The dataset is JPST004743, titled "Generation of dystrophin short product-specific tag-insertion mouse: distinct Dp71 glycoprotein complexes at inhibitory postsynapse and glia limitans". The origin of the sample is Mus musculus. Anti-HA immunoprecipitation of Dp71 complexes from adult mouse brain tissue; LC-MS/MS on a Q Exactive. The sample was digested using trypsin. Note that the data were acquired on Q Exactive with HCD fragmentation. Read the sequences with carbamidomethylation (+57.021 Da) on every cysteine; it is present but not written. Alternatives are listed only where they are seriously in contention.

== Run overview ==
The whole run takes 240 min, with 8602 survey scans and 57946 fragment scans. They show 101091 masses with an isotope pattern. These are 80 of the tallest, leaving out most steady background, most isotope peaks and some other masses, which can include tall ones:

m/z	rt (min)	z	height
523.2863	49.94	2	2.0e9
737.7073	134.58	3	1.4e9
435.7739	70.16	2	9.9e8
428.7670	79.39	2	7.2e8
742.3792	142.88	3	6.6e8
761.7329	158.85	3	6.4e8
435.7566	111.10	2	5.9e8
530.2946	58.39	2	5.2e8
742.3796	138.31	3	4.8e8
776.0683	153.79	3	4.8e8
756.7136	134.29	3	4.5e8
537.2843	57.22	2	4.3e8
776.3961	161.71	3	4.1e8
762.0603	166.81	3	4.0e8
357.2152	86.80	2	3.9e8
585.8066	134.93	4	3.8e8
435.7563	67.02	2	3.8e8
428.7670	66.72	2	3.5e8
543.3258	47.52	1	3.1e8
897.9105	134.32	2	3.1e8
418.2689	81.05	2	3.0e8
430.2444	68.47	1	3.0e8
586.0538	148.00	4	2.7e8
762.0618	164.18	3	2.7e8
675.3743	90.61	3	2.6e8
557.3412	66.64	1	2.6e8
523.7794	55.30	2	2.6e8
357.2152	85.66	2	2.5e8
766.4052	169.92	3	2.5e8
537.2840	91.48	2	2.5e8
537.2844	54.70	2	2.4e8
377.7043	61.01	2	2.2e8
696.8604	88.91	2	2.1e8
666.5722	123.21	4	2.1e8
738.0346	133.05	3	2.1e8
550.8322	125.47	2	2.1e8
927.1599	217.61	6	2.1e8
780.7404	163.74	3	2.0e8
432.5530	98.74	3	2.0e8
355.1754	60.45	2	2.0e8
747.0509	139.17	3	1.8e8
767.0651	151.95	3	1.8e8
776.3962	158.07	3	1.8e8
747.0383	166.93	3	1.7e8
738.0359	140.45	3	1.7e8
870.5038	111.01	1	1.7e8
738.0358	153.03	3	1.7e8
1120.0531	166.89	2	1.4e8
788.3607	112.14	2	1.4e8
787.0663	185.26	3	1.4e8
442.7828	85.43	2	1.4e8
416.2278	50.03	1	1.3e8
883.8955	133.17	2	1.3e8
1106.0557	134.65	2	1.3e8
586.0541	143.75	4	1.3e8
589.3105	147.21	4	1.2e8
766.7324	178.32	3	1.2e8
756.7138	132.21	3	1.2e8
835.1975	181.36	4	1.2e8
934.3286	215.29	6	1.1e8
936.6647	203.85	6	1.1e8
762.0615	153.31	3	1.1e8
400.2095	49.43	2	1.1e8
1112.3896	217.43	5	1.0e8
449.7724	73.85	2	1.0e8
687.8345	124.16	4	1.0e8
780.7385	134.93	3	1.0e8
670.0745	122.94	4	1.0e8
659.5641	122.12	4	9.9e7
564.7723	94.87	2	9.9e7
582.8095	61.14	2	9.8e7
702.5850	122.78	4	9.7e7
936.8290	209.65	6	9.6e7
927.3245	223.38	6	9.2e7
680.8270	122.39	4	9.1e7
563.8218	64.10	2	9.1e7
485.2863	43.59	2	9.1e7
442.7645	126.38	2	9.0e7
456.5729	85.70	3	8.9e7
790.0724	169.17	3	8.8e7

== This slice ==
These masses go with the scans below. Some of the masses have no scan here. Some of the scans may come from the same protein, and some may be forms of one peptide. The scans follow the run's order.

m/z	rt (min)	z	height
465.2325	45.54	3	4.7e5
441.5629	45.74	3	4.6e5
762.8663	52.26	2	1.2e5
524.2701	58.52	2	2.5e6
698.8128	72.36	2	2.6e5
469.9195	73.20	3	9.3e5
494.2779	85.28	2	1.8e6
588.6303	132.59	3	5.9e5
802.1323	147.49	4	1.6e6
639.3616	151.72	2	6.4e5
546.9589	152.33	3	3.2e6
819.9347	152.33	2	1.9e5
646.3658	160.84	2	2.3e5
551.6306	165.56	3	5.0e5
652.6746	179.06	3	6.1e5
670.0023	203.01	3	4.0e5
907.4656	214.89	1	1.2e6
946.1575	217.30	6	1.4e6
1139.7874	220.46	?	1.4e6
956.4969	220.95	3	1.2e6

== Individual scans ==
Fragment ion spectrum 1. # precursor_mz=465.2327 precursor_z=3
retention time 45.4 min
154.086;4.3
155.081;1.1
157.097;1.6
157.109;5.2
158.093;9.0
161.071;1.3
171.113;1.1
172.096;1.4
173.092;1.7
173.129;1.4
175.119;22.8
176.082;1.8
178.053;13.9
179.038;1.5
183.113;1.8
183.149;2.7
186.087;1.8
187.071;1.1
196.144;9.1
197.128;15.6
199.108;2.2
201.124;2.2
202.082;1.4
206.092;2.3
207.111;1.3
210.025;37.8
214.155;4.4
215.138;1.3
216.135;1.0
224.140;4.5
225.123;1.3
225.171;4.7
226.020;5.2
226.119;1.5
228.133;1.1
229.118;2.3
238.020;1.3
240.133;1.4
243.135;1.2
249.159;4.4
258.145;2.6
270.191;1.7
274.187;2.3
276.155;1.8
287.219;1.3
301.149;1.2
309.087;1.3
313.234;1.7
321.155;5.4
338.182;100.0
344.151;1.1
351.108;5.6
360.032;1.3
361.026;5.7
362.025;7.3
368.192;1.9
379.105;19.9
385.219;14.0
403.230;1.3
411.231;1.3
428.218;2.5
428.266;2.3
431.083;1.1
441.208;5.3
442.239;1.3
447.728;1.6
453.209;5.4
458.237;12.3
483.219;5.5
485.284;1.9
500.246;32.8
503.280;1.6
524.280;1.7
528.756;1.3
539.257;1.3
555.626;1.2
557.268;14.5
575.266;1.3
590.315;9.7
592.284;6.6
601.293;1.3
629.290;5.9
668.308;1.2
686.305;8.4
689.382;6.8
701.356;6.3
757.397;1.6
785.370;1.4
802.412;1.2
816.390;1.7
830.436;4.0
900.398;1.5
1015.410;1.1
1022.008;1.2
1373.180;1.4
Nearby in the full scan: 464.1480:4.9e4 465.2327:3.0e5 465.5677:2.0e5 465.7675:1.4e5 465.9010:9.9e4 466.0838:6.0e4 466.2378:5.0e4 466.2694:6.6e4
Peptide candidates: {"RLDDEGVRDYR": 0.99}
From: UPF3 regulator of nonsense transcripts homolog B (yeast) (Upf3b, Q3ULL6)
Fragment matches: int GV (157.097) | y1-18 (157.109) | y1-17 (158.093) | y1 (175.119) | int EG (187.071) | int LD-28 (201.124) | int LD (229.118) | b2 (270.191) | y2-17 (321.155) | y2 (338.182) | b3-17 (368.192) | b3 (385.219) | int EGVR (442.239) | y7^2 (447.728) | y3 (453.209) | b4-17 (483.219) | b4 (500.246) | b9^2 (528.756) | y4-17 (592.284) | a5 (601.293) | b5 (629.290) | b6 (686.305)

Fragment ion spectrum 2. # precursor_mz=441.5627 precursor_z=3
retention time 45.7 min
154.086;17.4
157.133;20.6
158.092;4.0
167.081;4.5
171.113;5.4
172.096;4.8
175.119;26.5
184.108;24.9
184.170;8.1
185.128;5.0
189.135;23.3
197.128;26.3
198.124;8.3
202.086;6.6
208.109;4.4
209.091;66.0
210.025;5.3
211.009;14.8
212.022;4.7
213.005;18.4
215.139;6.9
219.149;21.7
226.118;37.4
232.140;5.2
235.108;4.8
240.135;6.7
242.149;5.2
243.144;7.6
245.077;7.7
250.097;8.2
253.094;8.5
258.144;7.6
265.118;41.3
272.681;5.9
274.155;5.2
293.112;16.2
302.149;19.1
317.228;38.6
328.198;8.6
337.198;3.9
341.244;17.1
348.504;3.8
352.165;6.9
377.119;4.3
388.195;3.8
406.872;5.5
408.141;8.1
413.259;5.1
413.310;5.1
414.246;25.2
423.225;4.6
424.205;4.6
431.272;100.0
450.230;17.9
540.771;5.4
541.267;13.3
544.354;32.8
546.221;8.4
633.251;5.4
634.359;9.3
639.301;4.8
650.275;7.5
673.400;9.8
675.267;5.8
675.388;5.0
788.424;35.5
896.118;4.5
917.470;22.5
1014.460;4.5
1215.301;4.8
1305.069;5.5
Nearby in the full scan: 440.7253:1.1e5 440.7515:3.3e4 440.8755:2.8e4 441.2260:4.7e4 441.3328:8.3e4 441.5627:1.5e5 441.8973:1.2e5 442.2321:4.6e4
Peptide candidates: {"NKYEDEINK(me)R": 0.55, "NKYEDEINKR(me)": 0.35}
From: Keratin, type II cytoskeletal 1 (KRT1, P04264, Homo sapiens) (or a close relative), a common contaminant
Fragment matches under the best match: y1-17 (158.092) | y1 (175.119) | b2-17 (226.118) | b2 (243.144) | int ED (245.077) | int YE-28 (265.118) | y4^2 (272.681) | int YE (293.112) | y2 (317.228) | y5-18^2 (328.198) | y5^2 (337.198) | b3-18 (388.195) | int YED (408.141) | y3-18 (413.259) | y3-17 (414.246) | y3 (431.272) | y7-18^2 (450.230) | y8^2 (540.771) | y4 (544.354) | b5-17 (633.251) | b5 (650.275) | y5 (673.400) | y6 (788.424) | y7 (917.470)

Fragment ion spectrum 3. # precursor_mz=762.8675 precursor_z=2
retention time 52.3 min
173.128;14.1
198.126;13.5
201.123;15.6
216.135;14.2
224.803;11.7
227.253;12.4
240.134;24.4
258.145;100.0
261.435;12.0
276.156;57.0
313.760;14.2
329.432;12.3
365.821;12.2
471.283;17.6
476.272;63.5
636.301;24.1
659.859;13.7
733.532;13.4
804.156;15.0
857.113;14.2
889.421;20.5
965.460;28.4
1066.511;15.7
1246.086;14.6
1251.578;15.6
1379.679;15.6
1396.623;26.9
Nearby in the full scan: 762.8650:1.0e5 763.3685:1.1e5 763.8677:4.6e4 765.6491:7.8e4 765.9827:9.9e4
Peptide candidates: {"KSENTESICSLEK": 0.99}
From: UPF3 regulator of nonsense transcripts homolog B (yeast) (Upf3b, Q3ULL6)
Fragment matches: int SI-28 (173.128) | b2-18 (198.126) | int SI (201.123) | b2 (216.135) | y2-18 (258.145) | y2 (276.156) | y4 (476.272) | y5 (636.301) | b8 (889.421) | y8 (965.460) | y9 (1066.511) | y12 (1396.623)

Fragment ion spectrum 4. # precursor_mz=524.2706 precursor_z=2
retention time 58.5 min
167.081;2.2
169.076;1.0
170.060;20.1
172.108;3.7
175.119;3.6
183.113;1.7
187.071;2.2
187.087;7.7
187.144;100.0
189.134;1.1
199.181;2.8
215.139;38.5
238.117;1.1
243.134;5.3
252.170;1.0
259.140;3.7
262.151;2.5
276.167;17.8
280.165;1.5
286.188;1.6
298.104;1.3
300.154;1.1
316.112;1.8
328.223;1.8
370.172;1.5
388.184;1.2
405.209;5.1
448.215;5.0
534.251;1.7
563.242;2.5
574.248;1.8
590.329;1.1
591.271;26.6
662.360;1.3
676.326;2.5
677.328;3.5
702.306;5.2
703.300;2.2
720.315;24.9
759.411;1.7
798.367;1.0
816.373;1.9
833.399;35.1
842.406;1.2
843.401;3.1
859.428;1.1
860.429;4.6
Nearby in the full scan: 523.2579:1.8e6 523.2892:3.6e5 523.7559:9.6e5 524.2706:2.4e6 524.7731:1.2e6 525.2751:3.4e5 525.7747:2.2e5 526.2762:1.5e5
Peptide candidates: {"TLLEGEESR(me)": 0.85, "none of these": 0.15}
From: Keratin, type II cytoskeletal 1 (KRT1, P04264, Homo sapiens) (or a close relative), a common contaminant
Fragment matches: y1-17 (172.108) | int EG (187.071) | a2 (187.144) | y1 (189.134) | b2 (215.139) | int LE (243.134) | y2-17 (259.140) | y2 (276.167) | int EGE-18 (298.104) | int LEG (300.154) | int EGE (316.112) | b3 (328.223) | y3-17 (388.184) | y3 (405.209) | y4 (534.251) | y5-17 (574.248) | y5 (591.271) | y6-18 (702.306) | y6 (720.315) | y7-17 (816.373) | y7 (833.399)

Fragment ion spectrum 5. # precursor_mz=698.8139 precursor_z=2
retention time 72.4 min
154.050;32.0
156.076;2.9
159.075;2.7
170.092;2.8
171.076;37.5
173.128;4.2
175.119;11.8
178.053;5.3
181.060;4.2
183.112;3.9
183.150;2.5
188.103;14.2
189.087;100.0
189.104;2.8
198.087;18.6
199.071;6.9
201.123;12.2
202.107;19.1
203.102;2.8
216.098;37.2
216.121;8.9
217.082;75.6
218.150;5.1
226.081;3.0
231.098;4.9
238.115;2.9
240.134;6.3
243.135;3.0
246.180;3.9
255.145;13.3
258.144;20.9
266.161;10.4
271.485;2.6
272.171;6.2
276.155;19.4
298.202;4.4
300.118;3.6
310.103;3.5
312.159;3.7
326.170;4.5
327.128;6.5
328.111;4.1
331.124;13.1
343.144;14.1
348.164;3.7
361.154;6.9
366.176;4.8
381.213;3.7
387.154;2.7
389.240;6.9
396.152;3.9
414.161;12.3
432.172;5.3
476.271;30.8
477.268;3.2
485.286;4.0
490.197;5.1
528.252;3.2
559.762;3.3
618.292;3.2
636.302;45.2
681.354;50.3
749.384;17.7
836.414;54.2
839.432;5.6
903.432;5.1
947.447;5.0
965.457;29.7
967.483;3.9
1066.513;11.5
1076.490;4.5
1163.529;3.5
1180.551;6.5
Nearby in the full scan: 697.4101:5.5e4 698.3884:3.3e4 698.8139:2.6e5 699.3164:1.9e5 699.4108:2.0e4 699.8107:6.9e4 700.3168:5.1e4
Against scan 3, this peptide measures about 128.11 Da lighter. The peaks in common include that scan's y2, y4, y5, y8 and y9.
Peptide candidates: {"SENTESICSLEK": 0.90}
From: UPF3 regulator of nonsense transcripts homolog B (yeast) (Upf3b, Q3ULL6)
Fragment matches: int SI-28 (173.128) | int SI-18 (183.112) | int NT-28 (188.103) | a2 (189.087) | int NT-28 13C (189.104) | int NT-18 (198.087) | b2-18 (199.071) | int SI (201.123) | int TE-28 (203.102) | int NT (216.098) | b2 (217.082) | int TE (231.098) | int LE (243.135) | y2-18 (258.144) | y2 (276.155) | b3 (331.124) | int SIC-18 (343.144) | int SIC (361.154) | y3 (389.240) | b4-18 (414.161) | b4 (432.172) | y4 (476.271) | int ESIC (490.197) | y5-18 (618.292) | y5 (636.302) | y6 (749.384) | y7 (836.414) | y8-18 (947.447) | y8 (965.457) | y9 (1066.513) | y10-17 (1163.529) | y10 (1180.551)

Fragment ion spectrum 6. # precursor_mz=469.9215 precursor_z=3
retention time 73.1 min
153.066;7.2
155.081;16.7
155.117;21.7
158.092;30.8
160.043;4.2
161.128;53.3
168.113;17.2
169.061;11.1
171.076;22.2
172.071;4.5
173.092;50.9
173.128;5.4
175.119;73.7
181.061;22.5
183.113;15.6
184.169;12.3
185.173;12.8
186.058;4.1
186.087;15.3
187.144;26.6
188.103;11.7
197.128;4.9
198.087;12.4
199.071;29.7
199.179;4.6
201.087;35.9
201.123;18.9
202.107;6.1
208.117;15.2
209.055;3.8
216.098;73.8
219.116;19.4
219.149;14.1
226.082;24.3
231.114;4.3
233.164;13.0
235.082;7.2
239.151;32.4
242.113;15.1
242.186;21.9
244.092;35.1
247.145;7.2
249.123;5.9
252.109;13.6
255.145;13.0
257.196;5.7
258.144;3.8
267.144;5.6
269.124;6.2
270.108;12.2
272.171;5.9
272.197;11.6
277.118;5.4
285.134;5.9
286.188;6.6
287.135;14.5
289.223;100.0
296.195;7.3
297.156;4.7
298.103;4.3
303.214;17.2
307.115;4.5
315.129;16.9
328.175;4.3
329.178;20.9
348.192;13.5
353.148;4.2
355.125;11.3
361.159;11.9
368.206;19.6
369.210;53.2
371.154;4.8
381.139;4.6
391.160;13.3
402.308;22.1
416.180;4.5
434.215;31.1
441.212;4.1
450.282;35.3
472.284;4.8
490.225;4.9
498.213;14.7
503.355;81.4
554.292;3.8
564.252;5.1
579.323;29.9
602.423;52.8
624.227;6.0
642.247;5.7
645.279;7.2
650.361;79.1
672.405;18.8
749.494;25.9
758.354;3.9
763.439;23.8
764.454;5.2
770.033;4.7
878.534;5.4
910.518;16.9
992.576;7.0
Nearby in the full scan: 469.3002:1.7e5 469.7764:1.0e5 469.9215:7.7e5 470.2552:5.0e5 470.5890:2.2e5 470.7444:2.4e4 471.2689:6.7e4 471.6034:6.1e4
Peptide candidates: {"TNAENEFVTIKK(me)": 0.50, "TNAENEFVTIK(me)K": 0.40}
From: Keratin, type II cytoskeletal 1 (KRT1, P04264, Homo sapiens) (or a close relative), a common contaminant
Fragment matches under the best match: y1 (161.128) | a2 (188.103) | b2-18 (198.087) | b2-17 (199.071) | b2 (216.098) | b3-18 (269.124) | b3-17 (270.108) | y2-17 (272.197) | b3 (287.135) | y2 (289.223) | int NAE (315.129) | int FVT (348.192) | int NEF (391.160) | y3 (402.308) | b4 (416.180) | y4 (503.355) | y5 (602.423) | y6 (749.494) | y7 (878.534) | y8 (992.576)

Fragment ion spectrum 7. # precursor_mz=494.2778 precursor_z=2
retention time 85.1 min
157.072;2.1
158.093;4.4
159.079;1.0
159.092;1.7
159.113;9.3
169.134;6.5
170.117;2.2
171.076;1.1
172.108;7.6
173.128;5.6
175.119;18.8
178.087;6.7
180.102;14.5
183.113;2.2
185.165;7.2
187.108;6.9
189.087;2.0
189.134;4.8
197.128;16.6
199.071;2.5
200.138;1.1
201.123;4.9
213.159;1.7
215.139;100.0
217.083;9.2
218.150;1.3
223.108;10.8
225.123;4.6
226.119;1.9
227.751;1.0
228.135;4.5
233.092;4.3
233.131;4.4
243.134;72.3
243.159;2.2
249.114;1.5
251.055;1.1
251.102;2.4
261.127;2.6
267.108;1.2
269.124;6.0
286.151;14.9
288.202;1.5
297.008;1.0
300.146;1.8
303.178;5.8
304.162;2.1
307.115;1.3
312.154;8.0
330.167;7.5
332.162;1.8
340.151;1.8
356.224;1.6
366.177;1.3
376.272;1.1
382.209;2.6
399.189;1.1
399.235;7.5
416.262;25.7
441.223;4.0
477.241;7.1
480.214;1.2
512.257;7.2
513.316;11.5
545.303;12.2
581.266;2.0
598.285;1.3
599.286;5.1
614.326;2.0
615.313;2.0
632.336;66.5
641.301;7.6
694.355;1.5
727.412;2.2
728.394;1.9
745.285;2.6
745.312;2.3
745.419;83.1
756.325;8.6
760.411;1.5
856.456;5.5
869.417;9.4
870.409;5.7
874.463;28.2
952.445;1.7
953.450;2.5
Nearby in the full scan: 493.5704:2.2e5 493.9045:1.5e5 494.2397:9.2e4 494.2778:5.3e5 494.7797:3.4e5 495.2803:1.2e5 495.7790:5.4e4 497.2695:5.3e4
Peptide candidates: {"IEISELNR(me)": 0.85, "none of these": 0.15}
From: Keratin, type II cytoskeletal 1 (KRT1, P04264, Homo sapiens) (or a close relative), a common contaminant
Fragment matches: y1-17 (172.108) | int IS-28 (173.128) | int IS-18 (183.113) | int SE-28 (189.087) | y1 (189.134) | int SE-18 (199.071) | int LN-28 (200.138) | int IS (201.123) | a2 (215.139) | int SE (217.083) | b2-18 (225.123) | int LN (228.135) | b2 (243.134) | y2-17 (286.151) | y2 (303.178) | int EIS-18 (312.154) | int EIS (330.167) | y3-17 (399.235) | y3 (416.262) | y4 (545.303) | y5-18 (614.326) | y5-17 (615.313) | y5 (632.336) | y6-18 (727.412) | y6-17 (728.394) | y6 (745.419) | y7-18 (856.456) | y7 (874.463)

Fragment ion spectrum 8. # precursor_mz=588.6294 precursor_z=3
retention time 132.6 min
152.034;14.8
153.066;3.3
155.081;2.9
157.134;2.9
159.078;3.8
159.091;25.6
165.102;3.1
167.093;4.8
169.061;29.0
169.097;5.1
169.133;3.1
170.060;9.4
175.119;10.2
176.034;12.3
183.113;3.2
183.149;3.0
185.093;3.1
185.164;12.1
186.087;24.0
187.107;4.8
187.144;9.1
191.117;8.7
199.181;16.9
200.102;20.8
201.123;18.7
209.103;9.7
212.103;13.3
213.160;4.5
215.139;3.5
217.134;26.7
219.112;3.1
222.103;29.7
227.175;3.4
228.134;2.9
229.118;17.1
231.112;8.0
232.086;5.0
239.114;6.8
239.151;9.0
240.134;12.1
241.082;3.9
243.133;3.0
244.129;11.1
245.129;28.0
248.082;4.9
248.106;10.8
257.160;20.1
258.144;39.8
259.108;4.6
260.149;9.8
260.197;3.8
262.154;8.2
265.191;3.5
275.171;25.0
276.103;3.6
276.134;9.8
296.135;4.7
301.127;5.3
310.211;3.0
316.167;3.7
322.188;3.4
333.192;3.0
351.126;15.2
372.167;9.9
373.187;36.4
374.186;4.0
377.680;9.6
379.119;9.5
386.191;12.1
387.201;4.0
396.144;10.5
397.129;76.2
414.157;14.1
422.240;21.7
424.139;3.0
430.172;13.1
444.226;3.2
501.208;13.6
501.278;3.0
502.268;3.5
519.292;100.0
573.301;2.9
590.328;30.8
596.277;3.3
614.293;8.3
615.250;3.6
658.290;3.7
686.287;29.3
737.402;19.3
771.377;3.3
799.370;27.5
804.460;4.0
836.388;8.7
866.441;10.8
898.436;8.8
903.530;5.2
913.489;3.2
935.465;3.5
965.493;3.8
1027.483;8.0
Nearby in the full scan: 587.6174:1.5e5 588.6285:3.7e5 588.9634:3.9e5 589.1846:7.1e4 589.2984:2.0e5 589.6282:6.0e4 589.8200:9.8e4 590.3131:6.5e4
Peptide candidates: {"GQEYHAIVEFAPFQK": 0.99}
From: UPF3 regulator of nonsense transcripts homolog B (yeast) (Upf3b, Q3ULL6)
Fragment matches: b2-17 (169.061) | b2 (186.087) | y2-18 (257.160) | y2-17 (258.144) | y4^2 (260.149) | y2 (275.171) | int FAP (316.167) | int HAI (322.188) | int YHA (372.167) | int PFQ (373.187) | y3 (422.240) | int EYH (430.172) | int APFQ (444.226) | int EYHA (501.208) | y4-18 (501.278) | y4-17 (502.268) | y4 (519.292) | y5-17 (573.301) | y5 (590.328) | b11-18^2 (614.293) | b5 (615.250) | a6 (658.290) | b6 (686.287) | y6 (737.402) | a7 (771.377) | b7 (799.370) | y7 (866.441) | b8 (898.436) | b9 (1027.483)

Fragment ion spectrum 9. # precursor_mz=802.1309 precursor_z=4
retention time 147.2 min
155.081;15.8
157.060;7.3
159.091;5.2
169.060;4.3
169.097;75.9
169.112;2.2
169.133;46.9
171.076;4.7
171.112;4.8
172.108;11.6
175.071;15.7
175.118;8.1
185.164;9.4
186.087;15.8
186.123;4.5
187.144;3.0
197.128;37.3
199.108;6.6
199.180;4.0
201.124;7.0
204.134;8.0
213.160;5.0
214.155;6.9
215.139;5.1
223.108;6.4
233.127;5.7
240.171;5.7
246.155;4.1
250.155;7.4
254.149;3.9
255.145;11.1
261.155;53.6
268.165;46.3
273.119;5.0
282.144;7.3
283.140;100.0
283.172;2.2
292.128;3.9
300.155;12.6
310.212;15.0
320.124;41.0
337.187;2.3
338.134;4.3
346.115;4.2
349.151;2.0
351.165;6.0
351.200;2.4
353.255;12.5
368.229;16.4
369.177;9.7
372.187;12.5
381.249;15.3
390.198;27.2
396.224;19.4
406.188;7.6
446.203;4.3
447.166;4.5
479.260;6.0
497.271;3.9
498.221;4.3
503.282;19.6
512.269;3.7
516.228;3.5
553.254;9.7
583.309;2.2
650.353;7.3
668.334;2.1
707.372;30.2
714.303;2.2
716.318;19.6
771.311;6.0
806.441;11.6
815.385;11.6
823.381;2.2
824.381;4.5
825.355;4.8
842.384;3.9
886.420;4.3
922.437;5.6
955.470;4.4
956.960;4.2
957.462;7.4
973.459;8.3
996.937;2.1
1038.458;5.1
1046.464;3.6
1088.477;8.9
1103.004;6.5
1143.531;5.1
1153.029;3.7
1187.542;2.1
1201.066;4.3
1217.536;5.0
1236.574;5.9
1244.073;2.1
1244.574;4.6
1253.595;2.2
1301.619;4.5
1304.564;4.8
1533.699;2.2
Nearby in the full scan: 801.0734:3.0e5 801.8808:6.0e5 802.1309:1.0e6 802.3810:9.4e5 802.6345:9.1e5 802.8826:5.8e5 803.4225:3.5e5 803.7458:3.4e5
Peptide candidates: {"LTADKSSSTAYM(ox)QLSSLTSEDSAVYFCAR": 0.90}
From: Immunoglobulin heavy variable 1-82 (Ighv1-82, A0A0G2JEU7)
Fragment matches: y1 (175.118) | a2 (187.144) | b2-18 (197.128) | b2 (215.139) | y2 (246.155) | b3-18 (268.165) | b6-17^2 (300.155) | y3 (406.188) | b5-17 (512.269) | y4 (553.254) | y5 (716.318) | y6 (815.385) | y7 (886.420) | y8 (973.459) | y9 (1088.477) | b23-17^2 (1187.542) | y10 (1217.536) | b24-18^2 (1236.574) | y11 (1304.564)

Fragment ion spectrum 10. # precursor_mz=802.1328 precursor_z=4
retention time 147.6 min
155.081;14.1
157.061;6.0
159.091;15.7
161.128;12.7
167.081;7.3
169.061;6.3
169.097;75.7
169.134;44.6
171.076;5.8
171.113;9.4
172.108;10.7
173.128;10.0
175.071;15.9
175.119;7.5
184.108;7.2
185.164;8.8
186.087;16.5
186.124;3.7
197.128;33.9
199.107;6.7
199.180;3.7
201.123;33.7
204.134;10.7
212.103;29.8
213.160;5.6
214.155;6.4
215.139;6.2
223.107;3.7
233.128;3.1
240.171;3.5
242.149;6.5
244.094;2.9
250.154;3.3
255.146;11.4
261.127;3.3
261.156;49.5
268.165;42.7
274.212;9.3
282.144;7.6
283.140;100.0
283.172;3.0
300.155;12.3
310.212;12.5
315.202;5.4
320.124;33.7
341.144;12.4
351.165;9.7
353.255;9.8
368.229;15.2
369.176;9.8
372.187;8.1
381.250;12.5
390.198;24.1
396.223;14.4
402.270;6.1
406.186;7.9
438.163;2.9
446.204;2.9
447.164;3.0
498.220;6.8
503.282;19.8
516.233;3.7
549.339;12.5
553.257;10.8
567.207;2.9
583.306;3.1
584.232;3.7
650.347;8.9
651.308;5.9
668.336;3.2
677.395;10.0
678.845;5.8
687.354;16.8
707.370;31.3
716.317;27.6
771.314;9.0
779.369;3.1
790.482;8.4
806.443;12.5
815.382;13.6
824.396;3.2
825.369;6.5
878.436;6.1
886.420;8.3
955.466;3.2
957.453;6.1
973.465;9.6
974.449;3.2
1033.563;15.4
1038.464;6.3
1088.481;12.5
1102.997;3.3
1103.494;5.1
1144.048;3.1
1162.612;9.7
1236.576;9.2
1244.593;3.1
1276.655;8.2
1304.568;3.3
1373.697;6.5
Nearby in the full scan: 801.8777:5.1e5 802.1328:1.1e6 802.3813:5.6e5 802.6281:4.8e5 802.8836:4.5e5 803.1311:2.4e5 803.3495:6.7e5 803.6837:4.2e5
Same precursor as scan 9 and at about the same time. Shared peaks include scan 9's y3, y4, y5, y6, y7, y8, y9 and y11.
Peptide candidates: {"LTADKSSSTAYM(ox)QLSSLTSEDSAVYFCAR": 0.90}
From: Immunoglobulin heavy variable 1-82 (Ighv1-82, A0A0G2JEU7)
Fragment matches: y1 (175.119) | b2-18 (197.128) | b2 (215.139) | b3-18 (268.165) | b6-17^2 (300.155) | y3 (406.186) | y4 (553.257) | y5 (716.317) | y6 (815.382) | y7 (886.420) | y8 (973.465) | y9 (1088.481) | b24-18^2 (1236.576) | y11 (1304.568)

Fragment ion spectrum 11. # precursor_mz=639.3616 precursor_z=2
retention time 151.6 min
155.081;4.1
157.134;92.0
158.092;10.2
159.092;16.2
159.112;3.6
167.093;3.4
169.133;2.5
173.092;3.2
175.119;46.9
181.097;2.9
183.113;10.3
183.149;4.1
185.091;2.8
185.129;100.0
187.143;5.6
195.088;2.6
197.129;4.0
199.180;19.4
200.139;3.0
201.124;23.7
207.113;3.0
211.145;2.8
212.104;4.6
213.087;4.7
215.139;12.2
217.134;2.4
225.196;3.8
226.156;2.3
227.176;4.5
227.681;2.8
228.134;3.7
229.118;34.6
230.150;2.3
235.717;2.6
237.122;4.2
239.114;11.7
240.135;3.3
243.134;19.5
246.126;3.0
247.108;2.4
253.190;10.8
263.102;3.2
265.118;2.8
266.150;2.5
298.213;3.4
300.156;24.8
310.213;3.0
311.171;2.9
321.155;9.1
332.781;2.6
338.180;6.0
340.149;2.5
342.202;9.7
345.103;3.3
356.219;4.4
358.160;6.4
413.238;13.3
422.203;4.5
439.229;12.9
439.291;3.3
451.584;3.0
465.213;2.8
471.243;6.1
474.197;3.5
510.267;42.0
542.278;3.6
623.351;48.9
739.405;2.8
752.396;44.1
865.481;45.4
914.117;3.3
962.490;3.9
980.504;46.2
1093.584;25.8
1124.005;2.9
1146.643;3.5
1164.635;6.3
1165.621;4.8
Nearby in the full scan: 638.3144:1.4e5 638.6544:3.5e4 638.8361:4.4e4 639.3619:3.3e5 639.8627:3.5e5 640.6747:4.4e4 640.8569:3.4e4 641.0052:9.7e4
Peptide candidates: {"LALDLEIATYR": 0.65, "LALDIEIATYR": 0.30}
From: Keratin, type II cytoskeletal 1 (KRT1, P04264, Homo sapiens) (or a close relative), a common contaminant
Fragment matches under the best match: int AT-18 (155.081) | a2 (157.134) | y1-17 (158.092) | int AT (173.092) | y1 (175.119) | b2 (185.129) | int LD-28 (201.124) | int LE-28 (215.139) | int LD (229.118) | int TY-28 (237.122) | int LE (243.134) | int TY-18 (247.108) | int TY (265.118) | b3 (298.213) | int ALD (300.156) | y2-17 (321.155) | y2 (338.180) | int DLE-18 (340.149) | int LDL (342.202) | int LEI (356.219) | int DLE (358.160) | b4 (413.238) | y3-17 (422.203) | y3 (439.229) | int LDLE (471.243) | y4 (510.267) | y5 (623.351) | y6 (752.396) | y7 (865.481) | y8-18 (962.490) | y8 (980.504) | y9 (1093.584) | y10 (1164.635)

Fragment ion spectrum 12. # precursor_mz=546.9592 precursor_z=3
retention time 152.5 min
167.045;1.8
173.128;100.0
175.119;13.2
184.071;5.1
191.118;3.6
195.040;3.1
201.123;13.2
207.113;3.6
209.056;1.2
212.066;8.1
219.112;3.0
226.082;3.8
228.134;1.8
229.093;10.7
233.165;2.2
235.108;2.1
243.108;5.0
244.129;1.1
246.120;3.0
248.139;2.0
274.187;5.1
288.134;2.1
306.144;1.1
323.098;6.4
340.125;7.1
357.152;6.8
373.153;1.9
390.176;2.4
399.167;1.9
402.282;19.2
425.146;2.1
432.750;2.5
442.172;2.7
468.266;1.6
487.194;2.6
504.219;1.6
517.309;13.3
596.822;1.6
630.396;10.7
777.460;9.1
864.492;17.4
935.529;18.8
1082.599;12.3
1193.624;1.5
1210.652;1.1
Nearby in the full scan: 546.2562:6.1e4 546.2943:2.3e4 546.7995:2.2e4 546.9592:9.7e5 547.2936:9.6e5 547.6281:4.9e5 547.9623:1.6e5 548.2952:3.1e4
Peptide candidates: {"SLNNQFASFIDKVR": 0.99}
From: Keratin, type II cytoskeletal 1 (KRT1, P04264, Homo sapiens) (or a close relative), a common contaminant
Fragment matches: a2 (173.128) | y1 (175.119) | int FA-28 (191.118) | b2 (201.123) | int SF-28 (207.113) | int FA (219.112) | int LN (228.134) | int NN (229.093) | int SF (235.108) | int NQ (243.108) | int DK (244.129) | y2 (274.187) | int FAS-18 (288.134) | int FAS (306.144) | int NNQ (357.152) | int NQF (390.176) | y3 (402.282) | y7^2 (432.750) | y8^2 (468.266) | int NNQF (504.219) | y4 (517.309) | y10-18^2 (596.822) | y5 (630.396) | y6 (777.460) | y7 (864.492) | y8 (935.529) | y9 (1082.599) | y10-17 (1193.624) | y10 (1210.652)

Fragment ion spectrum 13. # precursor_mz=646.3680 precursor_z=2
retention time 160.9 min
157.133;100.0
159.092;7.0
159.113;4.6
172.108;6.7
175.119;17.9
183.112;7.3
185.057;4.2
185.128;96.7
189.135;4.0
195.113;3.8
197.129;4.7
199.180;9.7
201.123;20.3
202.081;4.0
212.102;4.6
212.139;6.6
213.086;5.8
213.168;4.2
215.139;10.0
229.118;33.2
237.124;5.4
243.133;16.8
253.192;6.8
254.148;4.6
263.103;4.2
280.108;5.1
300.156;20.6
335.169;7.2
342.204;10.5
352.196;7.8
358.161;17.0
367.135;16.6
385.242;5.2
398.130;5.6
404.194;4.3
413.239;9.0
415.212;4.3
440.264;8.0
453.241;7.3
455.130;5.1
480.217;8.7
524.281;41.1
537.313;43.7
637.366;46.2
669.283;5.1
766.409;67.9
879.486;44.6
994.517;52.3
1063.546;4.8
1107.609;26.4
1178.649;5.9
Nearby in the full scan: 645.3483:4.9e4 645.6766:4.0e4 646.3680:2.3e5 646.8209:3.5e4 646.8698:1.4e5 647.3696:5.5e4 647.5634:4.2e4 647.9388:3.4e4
Peptide candidates: {"LALDLEIATYR(me)": 0.75, "LALDIEIATYR(me)": 0.10}
From: Keratin, type II cytoskeletal 1 (KRT1, P04264, Homo sapiens) (or a close relative), a common contaminant
Fragment matches under the best match: a2 (157.133) | y1-17 (172.108) | b2 (185.128) | y1 (189.135) | int LD-28 (201.123) | int LE-28 (215.139) | int LD (229.118) | int LE (243.133) | int ALD (300.156) | y2-17 (335.169) | int LDL (342.204) | y2 (352.196) | int DLE (358.161) | a4 (385.242) | b4 (413.239) | y3 (453.241) | y4 (524.281) | y5 (637.366) | y6 (766.409) | y7 (879.486) | y8 (994.517) | y9 (1107.609) | y10 (1178.649)

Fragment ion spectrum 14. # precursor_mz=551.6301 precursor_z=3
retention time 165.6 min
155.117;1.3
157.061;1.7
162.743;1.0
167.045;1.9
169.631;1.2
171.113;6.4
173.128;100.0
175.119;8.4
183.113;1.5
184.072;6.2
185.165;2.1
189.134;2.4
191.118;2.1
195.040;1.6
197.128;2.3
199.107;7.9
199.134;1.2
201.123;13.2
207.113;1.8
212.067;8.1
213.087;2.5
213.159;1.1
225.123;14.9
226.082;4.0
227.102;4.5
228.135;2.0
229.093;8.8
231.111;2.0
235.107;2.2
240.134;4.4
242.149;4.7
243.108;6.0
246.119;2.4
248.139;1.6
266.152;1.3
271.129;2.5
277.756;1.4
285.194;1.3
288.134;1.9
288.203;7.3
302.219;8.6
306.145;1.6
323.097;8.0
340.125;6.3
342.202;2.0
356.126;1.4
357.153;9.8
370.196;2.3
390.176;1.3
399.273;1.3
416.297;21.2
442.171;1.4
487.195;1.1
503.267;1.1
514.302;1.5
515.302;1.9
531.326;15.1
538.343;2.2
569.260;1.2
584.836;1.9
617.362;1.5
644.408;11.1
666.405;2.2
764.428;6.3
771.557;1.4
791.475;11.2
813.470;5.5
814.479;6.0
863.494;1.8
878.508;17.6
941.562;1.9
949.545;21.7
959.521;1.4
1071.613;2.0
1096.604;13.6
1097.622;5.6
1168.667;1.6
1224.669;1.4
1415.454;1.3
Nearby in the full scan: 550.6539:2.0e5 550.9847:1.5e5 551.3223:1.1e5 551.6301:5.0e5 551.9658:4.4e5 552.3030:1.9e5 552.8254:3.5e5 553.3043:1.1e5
Against scan 12, this peptide measures about 14.01 Da heavier. The peaks in common include scan 12's b2. Moved by the same mass: scan 12's y1 to 189.134, y2 to 288.203, y3 to 416.297, y4 to 531.326, y5 to 644.408.
Peptide candidates: {"SLNNQFASFIDKVR(me)": 0.75, "SLNNQFASFIDK(me)VR": 0.10, "none of these": 0.15}
From: Keratin, type II cytoskeletal 1 (KRT1, P04264, Homo sapiens) (or a close relative), a common contaminant
Fragment matches under the best match: a2 (173.128) | b2-18 (183.113) | y1 (189.134) | b2 (201.123) | int SF-28 (207.113) | int LN (228.135) | int NN (229.093) | int SF (235.107) | int NQ (243.108) | int FAS-18 (288.134) | y2 (288.203) | int FAS (306.145) | int NNQ (357.153) | int NQF (390.176) | y3-17 (399.273) | y3 (416.297) | y4-17 (514.302) | y4 (531.326) | y5 (644.408) | y6 (791.475) | y7 (878.508) | y8 (949.545) | y9 (1096.604) | y10 (1224.669)

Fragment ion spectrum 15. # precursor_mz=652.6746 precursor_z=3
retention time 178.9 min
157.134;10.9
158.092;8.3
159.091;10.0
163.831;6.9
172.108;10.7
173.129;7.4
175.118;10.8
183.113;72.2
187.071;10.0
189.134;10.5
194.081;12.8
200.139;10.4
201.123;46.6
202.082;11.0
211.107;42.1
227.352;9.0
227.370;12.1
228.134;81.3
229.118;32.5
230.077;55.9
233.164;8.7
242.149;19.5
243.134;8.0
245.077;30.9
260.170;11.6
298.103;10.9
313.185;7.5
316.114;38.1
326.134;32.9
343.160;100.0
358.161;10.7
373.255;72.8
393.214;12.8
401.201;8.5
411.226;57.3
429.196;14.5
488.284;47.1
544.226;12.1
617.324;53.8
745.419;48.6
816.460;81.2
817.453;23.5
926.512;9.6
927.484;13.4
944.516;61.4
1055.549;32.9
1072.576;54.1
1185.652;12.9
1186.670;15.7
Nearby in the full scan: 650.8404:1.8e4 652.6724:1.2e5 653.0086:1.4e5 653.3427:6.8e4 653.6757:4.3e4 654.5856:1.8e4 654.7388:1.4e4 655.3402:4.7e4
Peptide candidates: {"LNDLEDALQQAKEDLAR(me)": 0.85, "none of these": 0.15}
From: Keratin, type II cytoskeletal 1 (KRT1, P04264, Homo sapiens) (or a close relative), a common contaminant
Fragment matches: y1-17 (172.108) | int DA (187.071) | y1 (189.134) | a2 (200.139) | int DL-28 (201.123) | int ND-28 (202.082) | b2-17 (211.107) | b2 (228.134) | int DL (229.118) | int ND (230.077) | int LQ (242.149) | int LE (243.134) | int ED (245.077) | y2 (260.170) | int EDA-18 (298.103) | int ALQ (313.185) | int EDA (316.114) | b3-17 (326.134) | b3 (343.160) | int DLE (358.161) | y3 (373.255) | int LEDA (429.196) | y4 (488.284) | y5 (617.324) | y6 (745.419) | y7 (816.460) | y8-18 (926.512) | y8-17 (927.484) | y8 (944.516) | y9-17 (1055.549) | y9 (1072.576) | y10 (1185.652)

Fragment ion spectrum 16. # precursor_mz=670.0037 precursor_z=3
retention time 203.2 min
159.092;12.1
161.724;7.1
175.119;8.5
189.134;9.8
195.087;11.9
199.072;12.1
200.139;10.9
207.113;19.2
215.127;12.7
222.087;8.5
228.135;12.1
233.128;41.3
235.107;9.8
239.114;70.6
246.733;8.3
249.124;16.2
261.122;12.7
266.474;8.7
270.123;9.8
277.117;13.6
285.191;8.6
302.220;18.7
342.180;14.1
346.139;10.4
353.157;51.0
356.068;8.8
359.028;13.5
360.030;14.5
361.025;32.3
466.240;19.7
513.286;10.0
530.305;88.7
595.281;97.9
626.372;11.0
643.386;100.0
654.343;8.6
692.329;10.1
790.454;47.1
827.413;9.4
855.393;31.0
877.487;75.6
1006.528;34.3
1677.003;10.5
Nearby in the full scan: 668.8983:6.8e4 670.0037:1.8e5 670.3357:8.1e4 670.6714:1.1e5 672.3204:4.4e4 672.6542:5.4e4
Peptide candidates: {"THNLEPYFESFINNLR(me)": 0.90}
From: Keratin, type II cytoskeletal 1 (KRT1, P04264, Homo sapiens) (or a close relative), a common contaminant
Fragment matches: y1 (189.134) | int NL-28 (200.139) | int SF-28 (207.113) | int NL (228.135) | int PY-28 (233.128) | int SF (235.107) | b2 (239.114) | int FE-28 (249.124) | int PY (261.122) | int FE (277.117) | y2-17 (285.191) | y2 (302.220) | b3 (353.157) | b4 (466.240) | y4 (530.305) | b5 (595.281) | y5 (643.386) | b6 (692.329) | y6 (790.454) | b7 (855.393) | y7 (877.487) | y8 (1006.528)

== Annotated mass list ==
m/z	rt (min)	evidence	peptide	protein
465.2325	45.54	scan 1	RLDDEGVRDYR	Upf3b
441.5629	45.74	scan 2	NKYEDEINK(me)R (site uncertain)	KRT1 of Homo sapiens (or a close relative), a contaminant
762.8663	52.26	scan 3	KSENTESICSLEK	Upf3b
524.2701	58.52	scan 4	TLLEGEESR(me)	KRT1 of Homo sapiens (or a close relative), a contaminant
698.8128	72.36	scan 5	SENTESICSLEK	Upf3b
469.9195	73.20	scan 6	TNAENEFVTIKK(me) (site uncertain)	KRT1 of Homo sapiens (or a close relative), a contaminant
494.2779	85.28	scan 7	IEISELNR(me)	KRT1 of Homo sapiens (or a close relative), a contaminant
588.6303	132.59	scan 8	GQEYHAIVEFAPFQK	Upf3b
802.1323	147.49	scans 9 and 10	LTADKSSSTAYM(ox)QLSSLTSEDSAVYFCAR	Ighv1-82
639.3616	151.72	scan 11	LALDLEIATYR (I or L uncertain)	KRT1 of Homo sapiens (or a close relative), a contaminant
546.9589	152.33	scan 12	SLNNQFASFIDKVR	KRT1 of Homo sapiens (or a close relative), a contaminant
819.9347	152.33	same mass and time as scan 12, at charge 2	SLNNQFASFIDKVR	KRT1 of Homo sapiens (or a close relative), a contaminant
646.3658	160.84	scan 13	LALDLEIATYR(me) (I or L uncertain)	KRT1 of Homo sapiens (or a close relative), a contaminant
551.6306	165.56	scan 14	SLNNQFASFIDKVR(me) (site uncertain)	KRT1 of Homo sapiens (or a close relative), a contaminant
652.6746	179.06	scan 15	LNDLEDALQQAKEDLAR(me)	KRT1 of Homo sapiens (or a close relative), a contaminant
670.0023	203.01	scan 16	THNLEPYFESFINNLR(me)	KRT1 of Homo sapiens (or a close relative), a contaminant
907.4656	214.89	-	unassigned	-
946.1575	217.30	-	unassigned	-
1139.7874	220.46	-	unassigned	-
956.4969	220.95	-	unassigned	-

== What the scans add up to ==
- Scans 1, 3, 5 and 8: 4 peptides of UPF3 regulator of nonsense transcripts homolog B (yeast) (Upf3b, Q3ULL6). These scans cover residues 124-138, 323-333 and 395-407 of its 472 residues.
- Scans 2, 4, 6, 7, 11, 12, 13, 14, 15 and 16: 8 peptides of Keratin, type II cytoskeletal 1 (KRT1, P04264, Homo sapiens), a common contaminant. These scans cover residues 186-199, 224-239, 268-289, 396-403, 444-460 and 473-492 of its 644 residues. 2 of the peptides could also come from a close relative.